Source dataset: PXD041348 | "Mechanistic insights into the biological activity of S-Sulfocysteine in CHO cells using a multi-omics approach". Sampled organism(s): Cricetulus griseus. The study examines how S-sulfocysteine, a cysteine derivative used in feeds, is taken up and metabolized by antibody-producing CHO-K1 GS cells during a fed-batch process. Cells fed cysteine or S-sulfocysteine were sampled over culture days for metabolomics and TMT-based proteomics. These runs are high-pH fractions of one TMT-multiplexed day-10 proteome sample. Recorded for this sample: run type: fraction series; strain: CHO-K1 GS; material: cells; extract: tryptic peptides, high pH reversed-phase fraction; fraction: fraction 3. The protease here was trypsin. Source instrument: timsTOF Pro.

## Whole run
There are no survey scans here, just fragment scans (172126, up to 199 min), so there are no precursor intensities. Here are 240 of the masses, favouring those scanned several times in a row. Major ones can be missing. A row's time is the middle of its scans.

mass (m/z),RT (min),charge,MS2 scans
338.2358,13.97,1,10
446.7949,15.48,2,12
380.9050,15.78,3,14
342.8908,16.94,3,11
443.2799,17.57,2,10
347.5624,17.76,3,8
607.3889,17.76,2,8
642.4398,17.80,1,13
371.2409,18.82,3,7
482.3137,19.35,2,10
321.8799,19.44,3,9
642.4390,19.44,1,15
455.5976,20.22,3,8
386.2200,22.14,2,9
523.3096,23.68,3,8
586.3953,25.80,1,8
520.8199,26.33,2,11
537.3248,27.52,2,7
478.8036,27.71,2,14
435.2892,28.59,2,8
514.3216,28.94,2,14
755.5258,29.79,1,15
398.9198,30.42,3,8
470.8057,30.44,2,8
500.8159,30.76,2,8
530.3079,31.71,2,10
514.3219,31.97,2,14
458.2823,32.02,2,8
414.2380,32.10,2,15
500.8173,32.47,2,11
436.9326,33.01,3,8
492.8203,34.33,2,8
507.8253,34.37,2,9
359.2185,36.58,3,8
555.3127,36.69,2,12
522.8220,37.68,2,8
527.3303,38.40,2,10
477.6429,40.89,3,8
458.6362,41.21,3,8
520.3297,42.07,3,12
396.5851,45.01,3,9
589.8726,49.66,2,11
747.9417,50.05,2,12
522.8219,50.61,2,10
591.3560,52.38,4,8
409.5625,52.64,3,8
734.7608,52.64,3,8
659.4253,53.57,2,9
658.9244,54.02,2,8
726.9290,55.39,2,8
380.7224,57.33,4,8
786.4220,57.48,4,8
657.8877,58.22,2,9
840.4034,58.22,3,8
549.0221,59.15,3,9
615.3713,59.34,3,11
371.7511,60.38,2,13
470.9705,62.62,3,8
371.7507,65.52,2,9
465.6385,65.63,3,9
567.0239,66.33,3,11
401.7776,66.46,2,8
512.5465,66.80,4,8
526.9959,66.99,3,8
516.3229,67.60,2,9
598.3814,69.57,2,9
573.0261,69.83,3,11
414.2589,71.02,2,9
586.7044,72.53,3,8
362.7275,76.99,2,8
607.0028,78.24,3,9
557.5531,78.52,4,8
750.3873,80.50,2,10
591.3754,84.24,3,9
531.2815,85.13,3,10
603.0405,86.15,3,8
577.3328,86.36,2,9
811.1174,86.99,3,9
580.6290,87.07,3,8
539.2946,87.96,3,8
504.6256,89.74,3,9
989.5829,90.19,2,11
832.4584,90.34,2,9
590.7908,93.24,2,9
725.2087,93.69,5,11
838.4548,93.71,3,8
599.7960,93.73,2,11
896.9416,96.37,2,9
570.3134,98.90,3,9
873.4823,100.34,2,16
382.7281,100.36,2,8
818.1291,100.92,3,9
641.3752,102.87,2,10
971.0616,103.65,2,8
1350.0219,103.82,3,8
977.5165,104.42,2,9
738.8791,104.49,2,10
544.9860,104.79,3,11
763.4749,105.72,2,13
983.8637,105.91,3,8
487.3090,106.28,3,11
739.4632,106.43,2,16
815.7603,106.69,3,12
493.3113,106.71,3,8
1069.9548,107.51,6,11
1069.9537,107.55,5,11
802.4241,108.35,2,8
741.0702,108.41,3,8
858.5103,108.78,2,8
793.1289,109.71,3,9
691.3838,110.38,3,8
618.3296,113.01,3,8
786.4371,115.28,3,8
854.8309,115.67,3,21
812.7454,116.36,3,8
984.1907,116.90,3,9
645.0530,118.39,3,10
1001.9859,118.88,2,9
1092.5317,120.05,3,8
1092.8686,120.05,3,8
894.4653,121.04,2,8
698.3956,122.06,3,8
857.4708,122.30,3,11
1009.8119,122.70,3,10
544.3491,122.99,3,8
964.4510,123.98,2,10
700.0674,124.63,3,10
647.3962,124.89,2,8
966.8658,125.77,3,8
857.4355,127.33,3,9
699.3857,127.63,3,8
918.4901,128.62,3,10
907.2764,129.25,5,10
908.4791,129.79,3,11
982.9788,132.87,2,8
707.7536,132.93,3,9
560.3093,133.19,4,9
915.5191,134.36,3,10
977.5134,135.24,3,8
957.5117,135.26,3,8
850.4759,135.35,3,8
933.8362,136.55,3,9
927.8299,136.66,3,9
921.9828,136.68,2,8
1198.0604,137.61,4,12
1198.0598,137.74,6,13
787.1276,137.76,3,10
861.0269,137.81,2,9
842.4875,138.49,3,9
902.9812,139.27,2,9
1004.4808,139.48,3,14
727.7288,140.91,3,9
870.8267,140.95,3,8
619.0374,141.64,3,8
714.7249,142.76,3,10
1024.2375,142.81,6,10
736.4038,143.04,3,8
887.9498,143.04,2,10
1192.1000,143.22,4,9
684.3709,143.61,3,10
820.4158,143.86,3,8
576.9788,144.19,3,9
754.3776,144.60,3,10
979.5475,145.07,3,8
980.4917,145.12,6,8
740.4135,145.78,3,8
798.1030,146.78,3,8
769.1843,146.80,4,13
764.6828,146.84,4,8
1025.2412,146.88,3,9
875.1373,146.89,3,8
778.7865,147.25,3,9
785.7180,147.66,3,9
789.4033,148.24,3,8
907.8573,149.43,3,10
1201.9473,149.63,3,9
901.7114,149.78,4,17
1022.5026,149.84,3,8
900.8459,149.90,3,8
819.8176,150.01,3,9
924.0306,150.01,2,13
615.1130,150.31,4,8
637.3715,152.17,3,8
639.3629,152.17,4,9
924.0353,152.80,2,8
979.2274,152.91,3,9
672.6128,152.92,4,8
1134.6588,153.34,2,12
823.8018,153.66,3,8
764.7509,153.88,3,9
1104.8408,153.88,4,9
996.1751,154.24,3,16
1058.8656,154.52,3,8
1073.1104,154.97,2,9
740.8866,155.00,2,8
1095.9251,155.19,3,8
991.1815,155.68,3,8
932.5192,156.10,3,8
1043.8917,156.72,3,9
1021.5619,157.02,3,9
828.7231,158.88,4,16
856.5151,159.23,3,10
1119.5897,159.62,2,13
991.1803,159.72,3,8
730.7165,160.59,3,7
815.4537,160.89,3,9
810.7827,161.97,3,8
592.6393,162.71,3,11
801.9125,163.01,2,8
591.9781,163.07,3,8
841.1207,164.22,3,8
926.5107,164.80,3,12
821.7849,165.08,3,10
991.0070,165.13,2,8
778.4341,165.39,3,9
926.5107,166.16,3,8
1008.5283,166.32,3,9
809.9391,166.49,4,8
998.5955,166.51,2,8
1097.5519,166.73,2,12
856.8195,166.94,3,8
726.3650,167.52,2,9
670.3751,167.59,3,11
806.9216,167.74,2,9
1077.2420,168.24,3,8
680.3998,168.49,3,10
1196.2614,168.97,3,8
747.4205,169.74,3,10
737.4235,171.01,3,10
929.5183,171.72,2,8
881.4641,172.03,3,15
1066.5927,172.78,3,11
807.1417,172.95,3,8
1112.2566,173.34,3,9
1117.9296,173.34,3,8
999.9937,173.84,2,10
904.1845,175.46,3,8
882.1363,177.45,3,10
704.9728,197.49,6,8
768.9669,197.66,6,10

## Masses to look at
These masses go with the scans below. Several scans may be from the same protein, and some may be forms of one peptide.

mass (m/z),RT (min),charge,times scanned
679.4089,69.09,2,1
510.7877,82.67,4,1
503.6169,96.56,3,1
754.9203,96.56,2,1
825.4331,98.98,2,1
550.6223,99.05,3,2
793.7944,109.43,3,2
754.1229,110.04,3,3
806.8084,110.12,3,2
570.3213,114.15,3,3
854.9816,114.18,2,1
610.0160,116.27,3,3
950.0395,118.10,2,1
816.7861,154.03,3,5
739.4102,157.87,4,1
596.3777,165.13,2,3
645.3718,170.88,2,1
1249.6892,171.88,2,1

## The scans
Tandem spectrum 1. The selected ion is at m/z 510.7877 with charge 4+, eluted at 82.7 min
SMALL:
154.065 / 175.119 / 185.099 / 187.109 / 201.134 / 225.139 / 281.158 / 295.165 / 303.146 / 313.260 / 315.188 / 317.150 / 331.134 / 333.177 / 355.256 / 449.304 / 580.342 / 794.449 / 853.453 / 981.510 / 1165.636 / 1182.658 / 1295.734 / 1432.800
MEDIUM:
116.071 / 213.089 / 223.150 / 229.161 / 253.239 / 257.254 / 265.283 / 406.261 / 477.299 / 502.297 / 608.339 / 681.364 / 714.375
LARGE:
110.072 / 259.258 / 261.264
Fragment ions: 175.119 [y1 +R]; 502.297 [y4 +VVE]; 714.375 [y6 +PD]; 1182.658 [y10]; 1295.734 [y11 +L]; 1432.800 [y12 +H]; 406.261 [b1 +(+304.21)-T]; 477.299 [b2 +A]; 608.339 [b3 +M]; 853.453 [y7-NH3]; 981.510 [y8-NH3]; 1165.636 [y10-NH3]; 449.304 [a2]; 580.342 [a3]; 110.072 [imm(H)]
Sequence: (+304.21)-TAMHLALQRPDVVER (0.99)

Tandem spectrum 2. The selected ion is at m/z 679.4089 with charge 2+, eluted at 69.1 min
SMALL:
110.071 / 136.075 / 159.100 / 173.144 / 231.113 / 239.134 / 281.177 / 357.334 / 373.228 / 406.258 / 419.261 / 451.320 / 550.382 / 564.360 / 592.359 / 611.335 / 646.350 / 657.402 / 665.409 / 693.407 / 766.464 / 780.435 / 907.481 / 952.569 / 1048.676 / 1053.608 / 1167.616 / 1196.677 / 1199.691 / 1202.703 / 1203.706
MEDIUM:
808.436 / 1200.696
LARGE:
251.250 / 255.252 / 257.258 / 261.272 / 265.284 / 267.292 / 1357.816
Fragment ions: 451.320 [y1 +K(+304.21)]; 550.382 [y2 +V]; 665.409 [y3 +D]; 766.464 [y4 +T]; 952.569 [y6 +SV]; 406.258 [b1 +(+304.21)-T]; 592.359 [b3 +SV]; 693.407 [b4 +T]; 808.436 [b5 +D]; 564.360 [a3]; 780.435 [a5]; 1357.816 [parent]
Sequence: (+304.21)-TSVTDVK(+304.21) (0.90)

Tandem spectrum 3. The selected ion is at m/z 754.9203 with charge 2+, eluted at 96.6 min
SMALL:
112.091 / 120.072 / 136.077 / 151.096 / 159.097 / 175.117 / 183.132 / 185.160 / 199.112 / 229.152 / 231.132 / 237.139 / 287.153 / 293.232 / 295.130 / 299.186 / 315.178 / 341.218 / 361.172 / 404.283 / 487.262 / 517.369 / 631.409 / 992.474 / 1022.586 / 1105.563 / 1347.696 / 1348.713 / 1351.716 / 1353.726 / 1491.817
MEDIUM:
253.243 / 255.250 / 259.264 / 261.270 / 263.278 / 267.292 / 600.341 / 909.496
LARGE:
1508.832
Fragment ions: 175.117 [y1 +R]; 487.262 [y4 +PTN]; 600.341 [y5 +L]; 992.474 [y8 +NYD]; 1105.563 [y9 +I]; 404.283 [b1 +(+304.21)-V]; 517.369 [b2 +I]; 631.409 [b3 +N]; 909.496 [b5 +YD]; 1022.586 [b6 +L]; 1508.832 [parent]; 136.077 [imm(Y)]
Sequence: (+304.21)-VINYDLPTNR (0.85)

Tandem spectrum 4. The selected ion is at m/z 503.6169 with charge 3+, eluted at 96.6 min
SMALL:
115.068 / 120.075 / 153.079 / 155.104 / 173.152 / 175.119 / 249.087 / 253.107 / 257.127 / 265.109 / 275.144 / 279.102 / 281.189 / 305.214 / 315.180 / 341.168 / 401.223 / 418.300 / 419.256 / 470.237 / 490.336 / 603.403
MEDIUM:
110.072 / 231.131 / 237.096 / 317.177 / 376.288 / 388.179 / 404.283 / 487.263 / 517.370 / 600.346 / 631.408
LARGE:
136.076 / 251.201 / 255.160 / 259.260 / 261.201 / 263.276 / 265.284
Same neutral mass as scan 3, in a different charge state and at about the same time. The peaks in common include scan 3's b1, b2, b3, y1, y4 and y5.
Fragment ions: 175.119 [y1 +R]; 487.263 [y4 +PTN]; 600.346 [y5 +L]; 404.283 [b1 +(+304.21)-V]; 517.370 [b2 +I]; 631.408 [b3 +N]; 470.237 [y4-NH3]; 376.288 [a1]; 136.076 [imm(Y)]; 305.214 [cleaved tag]
Sequence: (+304.21)-VINYDLPTNR (0.99)

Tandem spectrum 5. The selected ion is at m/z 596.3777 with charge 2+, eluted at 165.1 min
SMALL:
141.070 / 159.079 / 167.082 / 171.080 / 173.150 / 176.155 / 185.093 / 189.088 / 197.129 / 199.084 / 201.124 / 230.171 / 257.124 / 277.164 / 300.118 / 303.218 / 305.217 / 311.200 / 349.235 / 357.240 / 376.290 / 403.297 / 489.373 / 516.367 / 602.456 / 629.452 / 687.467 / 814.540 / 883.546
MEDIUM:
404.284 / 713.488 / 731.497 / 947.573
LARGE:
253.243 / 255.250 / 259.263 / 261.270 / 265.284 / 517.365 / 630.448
Fragment ions: 404.284 [b1 +(+304.21)-V]; 517.365 [b2 +L]; 630.448 [b3 +I]; 731.497 [b4 +T]; 947.573 [b6 +TD]; 713.488 [b4-H2O]; 814.540 [b5-H2O]; 376.290 [a1]; 489.373 [a2]; 602.456 [a3]
Sequence: (+304.21)-VLITTDLL (0.95)

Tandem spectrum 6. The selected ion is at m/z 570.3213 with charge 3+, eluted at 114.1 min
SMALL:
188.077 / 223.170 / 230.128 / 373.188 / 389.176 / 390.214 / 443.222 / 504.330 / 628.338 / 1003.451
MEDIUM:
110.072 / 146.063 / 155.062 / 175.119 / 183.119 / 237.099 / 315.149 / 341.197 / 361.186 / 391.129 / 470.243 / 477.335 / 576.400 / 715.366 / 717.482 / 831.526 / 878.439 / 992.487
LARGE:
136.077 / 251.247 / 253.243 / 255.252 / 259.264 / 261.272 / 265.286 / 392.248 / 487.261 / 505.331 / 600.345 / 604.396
Against scan 4, the neutral mass is about 200.11 Da heavier. Recurring here: that scan's y1, y4 and y5. Moved by the same mass: that scan's b1 to 604.396 (b3 here), b2 to 717.482 (b4 here), b3 to 831.526 (b5 here).
Fragment ions: 175.119 [y1 +R]; 390.214 [y3 +TN]; 487.261 [y4 +P]; 600.345 [y5 +L]; 715.366 [y6 +D]; 878.439 [y7 +Y]; 992.487 [y8 +N]; 392.248 [b1 +(+304.21)-S]; 505.331 [b2 +L]; 604.396 [b3 +V]; 717.482 [b4 +I]; 831.526 [b5 +N]; 373.188 [y3-NH3]; 470.243 [y4-NH3]; 477.335 [a2]; 576.400 [a3]; 136.077 [imm(Y)]
Sequence: (+304.21)-SLVINYDLPTNR (0.99)

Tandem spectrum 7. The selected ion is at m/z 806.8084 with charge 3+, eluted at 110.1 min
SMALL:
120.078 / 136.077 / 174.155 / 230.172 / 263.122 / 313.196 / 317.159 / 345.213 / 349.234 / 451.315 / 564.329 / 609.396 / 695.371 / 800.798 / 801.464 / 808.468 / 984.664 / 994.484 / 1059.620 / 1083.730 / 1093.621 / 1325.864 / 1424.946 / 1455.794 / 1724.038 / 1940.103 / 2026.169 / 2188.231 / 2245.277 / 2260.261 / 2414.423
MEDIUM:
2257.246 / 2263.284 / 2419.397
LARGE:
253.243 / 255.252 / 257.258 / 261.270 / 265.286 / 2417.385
Fragment ions: 451.315 [y1 +K(+304.21)]; 984.664 [y3 +TK(+304.21)]; 1083.730 [y4 +V]; 1325.864 [y6 +LE]; 1424.946 [y7 +V]; 1724.038 [y10 +PSD]; 564.329 [b3 +(+304.21)-SAT]; 695.371 [b4 +M]; 994.484 [b7 +PSD]; 800.798 [parent-H2O^3]
Sequence: (+304.21)-SATMPSDVLEVTK(+304.21)K(+304.21) (0.90)

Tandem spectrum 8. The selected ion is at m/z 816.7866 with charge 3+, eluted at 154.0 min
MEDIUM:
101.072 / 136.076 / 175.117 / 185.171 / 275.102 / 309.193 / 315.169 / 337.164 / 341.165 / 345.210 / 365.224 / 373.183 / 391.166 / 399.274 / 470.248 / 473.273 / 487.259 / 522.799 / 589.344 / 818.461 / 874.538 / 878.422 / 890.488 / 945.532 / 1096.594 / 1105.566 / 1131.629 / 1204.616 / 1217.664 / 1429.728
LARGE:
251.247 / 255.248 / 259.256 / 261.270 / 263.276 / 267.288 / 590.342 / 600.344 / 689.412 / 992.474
Compared with scan 6, the neutral mass is about 739.40 Da heavier. Shared peaks include scan 6's y1, y4, y5, y7 and y8. Shifted by that mass: that scan's b1 to 1131.629 (b8 here).
Fragment ions: 175.117 [y1 +R]; 487.259 [y4 +PTN]; 600.344 [y5 +L]; 878.422 [y7 +YD]; 992.474 [y8 +N]; 1105.566 [y9 +I]; 1204.616 [y10 +V]; 590.342 [b3 +(+304.21)-GID]; 689.412 [b4 +V]; 945.532 [b6 +QQ]; 1131.629 [b8 +VS]; 373.183 [y3-NH3]; 136.076 [imm(Y)]
Sequence: (+304.21)-GIDVQQVSLVINYDLPTNR (0.99)

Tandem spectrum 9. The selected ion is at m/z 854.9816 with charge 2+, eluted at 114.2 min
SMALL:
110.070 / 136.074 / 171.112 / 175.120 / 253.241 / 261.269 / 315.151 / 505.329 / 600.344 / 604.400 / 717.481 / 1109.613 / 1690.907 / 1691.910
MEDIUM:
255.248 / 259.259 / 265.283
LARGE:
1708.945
The same neutral mass as scan 6, in a different charge state and at about the same time. The peaks in common include scan 6's b2, b3, b4, y1 and y5.
Fragment ions: 175.120 [y1 +R]; 600.344 [y5]; 505.329 [b2 +(+304.21)-SL]; 604.400 [b3 +V]; 717.481 [b4 +I]; 1109.613 [b7 +NYD]; 1708.945 [parent]; 136.074 [imm(Y)]
Sequence: (+304.21)-SLVINYDLPTNR (0.90)

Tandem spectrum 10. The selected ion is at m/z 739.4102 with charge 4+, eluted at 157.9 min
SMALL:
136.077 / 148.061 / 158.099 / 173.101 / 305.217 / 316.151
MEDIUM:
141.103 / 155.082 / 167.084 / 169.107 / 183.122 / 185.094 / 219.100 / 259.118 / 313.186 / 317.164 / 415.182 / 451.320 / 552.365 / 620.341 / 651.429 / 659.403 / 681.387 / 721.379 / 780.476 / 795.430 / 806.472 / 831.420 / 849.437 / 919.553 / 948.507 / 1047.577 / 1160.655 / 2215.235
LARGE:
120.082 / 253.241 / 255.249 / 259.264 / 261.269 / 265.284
Fragment ions: 451.320 [y1 +K(+304.21)]; 552.365 [y2 +T]; 651.429 [y3 +V]; 780.476 [y4 +E]; 721.379 [b4]; 849.437 [b5 +Q]; 948.507 [b6 +V]; 1047.577 [b7 +V]; 1160.655 [b8 +L]; 831.420 [b5-H2O]
Sequence: (+304.21)-NSNTQVVLLSATMPSDVLEVTK(+304.21) (0.90)

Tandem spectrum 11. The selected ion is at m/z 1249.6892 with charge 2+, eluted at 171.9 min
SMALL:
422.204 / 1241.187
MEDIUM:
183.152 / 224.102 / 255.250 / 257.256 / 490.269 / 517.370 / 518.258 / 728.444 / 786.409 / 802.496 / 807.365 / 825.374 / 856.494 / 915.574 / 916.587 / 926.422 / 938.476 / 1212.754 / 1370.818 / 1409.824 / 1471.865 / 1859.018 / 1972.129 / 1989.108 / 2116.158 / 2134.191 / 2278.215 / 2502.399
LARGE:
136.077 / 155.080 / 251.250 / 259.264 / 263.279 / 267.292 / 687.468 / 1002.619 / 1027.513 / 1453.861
Fragment ions: 786.409 [y7]; 1027.513 [y10 +PGS]; 517.370 [b2 +(+304.21)-LV]; 687.468 [b4 +AV]; 802.496 [b5 +D]; 915.574 [b6 +I]; 1002.619 [b7 +S]; 1212.754 [b9 +PI]; 1370.818 [b11 +GT]; 1471.865 [b12 +T]; 1989.108 [b17]; 1453.861 [b12-H2O]; 2278.215 [b20-H2O]; 1241.187 [parent-NH3^2]; 155.080 [int(PG)]; 518.258 [int(PGSYI)]; 136.077 [imm(Y)]
Sequence: (+304.21)-LVAVDISPIGTTPGSYIGSYIA (0.90)

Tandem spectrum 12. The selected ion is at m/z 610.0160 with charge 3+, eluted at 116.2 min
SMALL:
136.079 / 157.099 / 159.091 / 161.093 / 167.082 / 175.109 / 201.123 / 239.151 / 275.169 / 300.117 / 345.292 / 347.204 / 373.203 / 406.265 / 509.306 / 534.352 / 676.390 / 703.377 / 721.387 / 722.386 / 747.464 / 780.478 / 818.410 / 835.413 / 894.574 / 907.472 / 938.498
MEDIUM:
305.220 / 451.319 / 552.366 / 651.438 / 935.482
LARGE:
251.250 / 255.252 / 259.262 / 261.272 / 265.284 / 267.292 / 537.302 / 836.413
Against scan 10, this peptide measures about 1126.59 Da lighter. Recurring here: scan 10's y1, y2, y3 and y4.
Fragment ions: 451.319 [y1 +K(+304.21)]; 552.366 [y2 +T]; 651.438 [y3 +V]; 780.478 [y4 +E]; 406.265 [b1 +(+304.21)-T]; 537.302 [b2 +M]; 721.387 [b4 +PS]; 836.413 [b5 +D]; 935.482 [b6 +V]; 534.352 [y2-H2O]; 703.377 [b4-H2O]; 818.410 [b5-H2O]; 509.306 [a2]; 300.117 [int(PSD)]
Sequence: (+304.21)-TMPSDVLEVTK(+304.21) (0.99)

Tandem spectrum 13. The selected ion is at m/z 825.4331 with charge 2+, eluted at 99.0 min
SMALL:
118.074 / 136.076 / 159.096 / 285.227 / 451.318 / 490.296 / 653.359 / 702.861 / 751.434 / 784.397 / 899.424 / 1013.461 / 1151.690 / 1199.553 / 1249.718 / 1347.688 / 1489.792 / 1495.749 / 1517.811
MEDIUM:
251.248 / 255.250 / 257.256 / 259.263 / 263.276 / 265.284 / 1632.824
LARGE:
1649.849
Fragment ions: 451.318 [y1 +K(+304.21)]; 751.434 [y3 +NW]; 490.296 [b2 +(+304.21)-AN]; 653.359 [b3 +Y]; 784.397 [b4 +M]; 899.424 [b5 +D]; 1013.461 [b6 +N]; 1199.553 [b7 +W]; 1649.849 [parent]; 136.076 [imm(Y)]
Sequence: (+304.21)-ANYMDNWK(+304.21) (0.90)

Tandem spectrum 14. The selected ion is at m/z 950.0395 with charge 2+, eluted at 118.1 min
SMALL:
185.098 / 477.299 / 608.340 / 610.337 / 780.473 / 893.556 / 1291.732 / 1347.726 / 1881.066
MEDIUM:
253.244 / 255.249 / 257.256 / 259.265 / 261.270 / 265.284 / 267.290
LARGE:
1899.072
Relative to scan 12, the neutral mass is about 71.04 Da heavier. Shared peaks include that scan's y4. Moved by the same mass: that scan's b1 to 477.299 (b2 here), b2 to 608.340 (b3 here).
Fragment ions: 780.473 [y4]; 893.556 [y5 +L]; 1291.732 [y9]; 477.299 [b2 +(+304.21)-AT]; 608.340 [b3 +M]; 1347.726 [b10]; 1899.072 [parent]
Sequence: (+304.21)-ATMPSDVLEVTK(+304.21) (0.90)

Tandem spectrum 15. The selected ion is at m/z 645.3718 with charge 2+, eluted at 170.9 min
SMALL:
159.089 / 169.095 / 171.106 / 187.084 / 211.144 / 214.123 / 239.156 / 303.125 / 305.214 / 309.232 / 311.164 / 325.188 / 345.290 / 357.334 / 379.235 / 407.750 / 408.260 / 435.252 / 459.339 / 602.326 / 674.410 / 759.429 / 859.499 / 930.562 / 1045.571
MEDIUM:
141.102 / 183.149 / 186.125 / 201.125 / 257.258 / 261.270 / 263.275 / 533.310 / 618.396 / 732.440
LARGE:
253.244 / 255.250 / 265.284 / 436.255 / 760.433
Fragment ions: 436.255 [b1 +(+304.21)-M]; 533.310 [b2 +P]; 760.433 [b4 +LN]; 859.499 [b5 +V]; 1045.571 [b7 +AD]; 408.260 [a1]; 618.396 [a3]; 732.440 [a4]; 325.188 [int(PLN)]; 305.214 [cleaved tag]
Sequence: (+304.21)-MPLNVADLI (0.95)

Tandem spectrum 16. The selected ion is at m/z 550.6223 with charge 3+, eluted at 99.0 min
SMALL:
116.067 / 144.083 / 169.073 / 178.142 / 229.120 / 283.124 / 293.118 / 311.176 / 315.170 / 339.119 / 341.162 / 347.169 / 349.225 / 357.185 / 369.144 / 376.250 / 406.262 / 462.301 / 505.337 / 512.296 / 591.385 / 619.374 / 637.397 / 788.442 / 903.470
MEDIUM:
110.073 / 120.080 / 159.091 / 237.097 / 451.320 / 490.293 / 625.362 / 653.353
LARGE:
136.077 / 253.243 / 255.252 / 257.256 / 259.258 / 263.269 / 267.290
Same neutral mass as scan 13, at another charge and at about the same time. The peaks in common include scan 13's b2, b3 and y1.
Fragment ions: 451.320 [y1 +K(+304.21)]; 637.397 [y2 +W]; 376.250 [b1 +(+304.21)-A]; 490.293 [b2 +N]; 653.353 [b3 +Y]; 462.301 [a2]; 625.362 [a3]; 136.077 [imm(Y)]; 159.091 [imm(W)]
Sequence: (+304.21)-ANYMDNWK(+304.21) (0.98)

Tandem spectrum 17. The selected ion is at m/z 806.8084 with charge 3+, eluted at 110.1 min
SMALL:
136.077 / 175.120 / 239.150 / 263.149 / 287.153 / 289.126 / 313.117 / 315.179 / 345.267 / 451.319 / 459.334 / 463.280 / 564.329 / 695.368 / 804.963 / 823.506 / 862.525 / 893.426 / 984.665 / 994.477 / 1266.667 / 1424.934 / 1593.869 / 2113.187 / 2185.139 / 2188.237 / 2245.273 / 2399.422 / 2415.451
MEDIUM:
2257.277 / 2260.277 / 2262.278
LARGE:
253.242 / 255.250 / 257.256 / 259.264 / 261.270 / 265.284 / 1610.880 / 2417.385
Same precursor as scan 7 and at about the same time. The peaks in common include scan 7's b3, b4, b7, y1, y3 and y7.
Fragment ions: 451.319 [y1 +K(+304.21)]; 984.665 [y3 +TK(+304.21)]; 1424.934 [y7]; 862.525 [y10^2 +PSD]; 463.280 [b2 +(+304.21)-SA]; 564.329 [b3 +T]; 695.368 [b4 +M]; 994.477 [b7 +PSD]
Sequence: (+304.21)-SATMPSDVLEVTK(+304.21)K(+304.21) (0.85)

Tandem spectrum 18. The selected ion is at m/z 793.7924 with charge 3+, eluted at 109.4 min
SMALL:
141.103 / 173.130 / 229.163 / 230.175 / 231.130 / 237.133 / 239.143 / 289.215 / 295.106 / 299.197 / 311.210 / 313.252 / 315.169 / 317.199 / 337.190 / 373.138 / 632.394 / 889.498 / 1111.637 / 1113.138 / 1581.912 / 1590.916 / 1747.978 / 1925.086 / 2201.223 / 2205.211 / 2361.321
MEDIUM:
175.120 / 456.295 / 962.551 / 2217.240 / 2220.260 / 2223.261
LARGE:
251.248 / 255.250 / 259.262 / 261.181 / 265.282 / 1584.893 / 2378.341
Fragment ions: 175.120 [y1 +R]; 456.295 [y4 +PAI]; 1747.978 [y13]; 632.394 [b3 +(+304.21)-LVD]; 889.498 [b5 +EQ]; 962.551 [b12^2]
Sequence: (+304.21)-LVDEQLSSTVK(+304.21)DPAIR (0.90)

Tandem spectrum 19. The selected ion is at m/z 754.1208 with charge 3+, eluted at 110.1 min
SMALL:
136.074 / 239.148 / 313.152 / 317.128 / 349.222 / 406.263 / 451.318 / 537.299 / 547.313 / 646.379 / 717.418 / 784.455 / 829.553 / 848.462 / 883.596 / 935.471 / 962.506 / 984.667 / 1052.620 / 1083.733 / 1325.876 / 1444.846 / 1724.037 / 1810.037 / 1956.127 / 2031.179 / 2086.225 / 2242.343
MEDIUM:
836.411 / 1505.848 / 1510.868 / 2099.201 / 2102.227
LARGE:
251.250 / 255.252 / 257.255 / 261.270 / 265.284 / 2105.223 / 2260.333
Against scan 7, the neutral mass is about 158.06 Da lighter. Shared peaks include scan 7's y1, y3, y4, y6 and y10. Moved by the same mass: scan 7's b3 to 406.263 (b1 here), b4 to 537.299 (b2 here), b7 to 836.411 (b5 here).
Fragment ions: 451.318 [y1 +K(+304.21)]; 984.667 [y3 +TK(+304.21)]; 1083.733 [y4 +V]; 1325.876 [y6 +LE]; 1724.037 [y10]; 406.263 [b1 +(+304.21)-T]; 537.299 [b2 +M]; 836.411 [b5 +PSD]; 935.471 [b6 +V]; 1810.037 [b11]; 2260.333 [parent]
Sequence: (+304.21)-TMPSDVLEVTK(+304.21)K(+304.21) (0.85)

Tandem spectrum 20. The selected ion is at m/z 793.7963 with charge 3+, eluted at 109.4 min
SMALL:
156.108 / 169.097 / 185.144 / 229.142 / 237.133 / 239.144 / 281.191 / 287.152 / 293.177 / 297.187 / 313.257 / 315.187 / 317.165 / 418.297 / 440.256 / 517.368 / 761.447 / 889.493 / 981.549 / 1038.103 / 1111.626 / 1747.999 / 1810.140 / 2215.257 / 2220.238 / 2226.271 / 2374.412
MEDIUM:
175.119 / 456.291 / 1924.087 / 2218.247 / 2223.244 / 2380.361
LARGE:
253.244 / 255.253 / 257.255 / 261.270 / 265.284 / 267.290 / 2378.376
Same precursor as scan 18 and at about the same time. The peaks in common include that scan's b5, y1, y4 and y13.
Fragment ions: 175.119 [y1 +R]; 456.291 [y4 +PAI]; 1747.999 [y13]; 981.549 [y15^2 +VD]; 418.297 [b1 +(+304.21)-L]; 517.368 [b2 +V]; 761.447 [b4 +DE]; 889.493 [b5 +Q]; 1924.087 [b12]
Sequence: (+304.21)-LVDEQLSSTVK(+304.21)DPAIR (0.90)

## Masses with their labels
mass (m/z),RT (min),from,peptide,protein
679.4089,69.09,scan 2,(+304.21)-TSVTDVK(+304.21),Seh1l
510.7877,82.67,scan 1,(+304.21)-TAMHLALQRPDVVER,Abhd11
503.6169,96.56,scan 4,(+304.21)-VINYDLPTNR,RNA helicase (A0A8C2LSK1)
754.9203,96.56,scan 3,(+304.21)-VINYDLPTNR,RNA helicase (A0A8C2LSK1)
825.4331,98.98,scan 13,(+304.21)-ANYMDNWK(+304.21),Seh1l
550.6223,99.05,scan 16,(+304.21)-ANYMDNWK(+304.21),Seh1l
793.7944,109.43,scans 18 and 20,(+304.21)-LVDEQLSSTVK(+304.21)DPAIR,Abhd11
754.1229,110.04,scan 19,(+304.21)-TMPSDVLEVTK(+304.21)K(+304.21),RNA helicase (A0A8C2LSK1)
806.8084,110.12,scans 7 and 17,(+304.21)-SATMPSDVLEVTK(+304.21)K(+304.21),RNA helicase (A0A8C2LSK1)
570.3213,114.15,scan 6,(+304.21)-SLVINYDLPTNR,RNA helicase (A0A8C2LSK1)
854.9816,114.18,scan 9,(+304.21)-SLVINYDLPTNR,RNA helicase (A0A8C2LSK1)
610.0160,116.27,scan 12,(+304.21)-TMPSDVLEVTK(+304.21),RNA helicase (A0A8C2LSK1)
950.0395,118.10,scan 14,(+304.21)-ATMPSDVLEVTK(+304.21),RNA helicase (A0A8C2LSK1)
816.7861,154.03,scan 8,(+304.21)-GIDVQQVSLVINYDLPTNR,RNA helicase (A0A8C2LSK1)
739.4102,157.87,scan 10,(+304.21)-NSNTQVVLLSATMPSDVLEVTK(+304.21),RNA helicase (A0A8C2LSK1)
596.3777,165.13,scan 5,(+304.21)-VLITTDLL,RNA helicase (A0A8C2LSK1)
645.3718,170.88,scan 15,(+304.21)-MPLNVADLI,RNA helicase (A0A8C2LSK1)
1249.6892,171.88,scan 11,(+304.21)-LVAVDISPIGTTPGSYIGSYIA,Abhd11

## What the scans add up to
- Scans 1, 11, 18 and 20: 3 peptides of sn-1-specific diacylglycerol lipase ABHD11 (Abhd11, A0A3L7HLP5). These scans cover residues 138-174 and 193-208 of its 307 residues.
- Scans 2, 13 and 16: 2 peptides of Nucleoporin SEH1 (Seh1l, A0A9J7FIJ2). These scans cover residues 114-120 and 307-314 of its 420 residues.
- Scans 3, 4, 5, 6, 7, 8, 9, 10, 12, 14, 15, 17 and 19: 10 peptides of RNA helicase (LOC100769812, A0A8C2LSK1). These scans cover residues 204-226, 325-332, 335-353 and 398-406 of its 406 residues.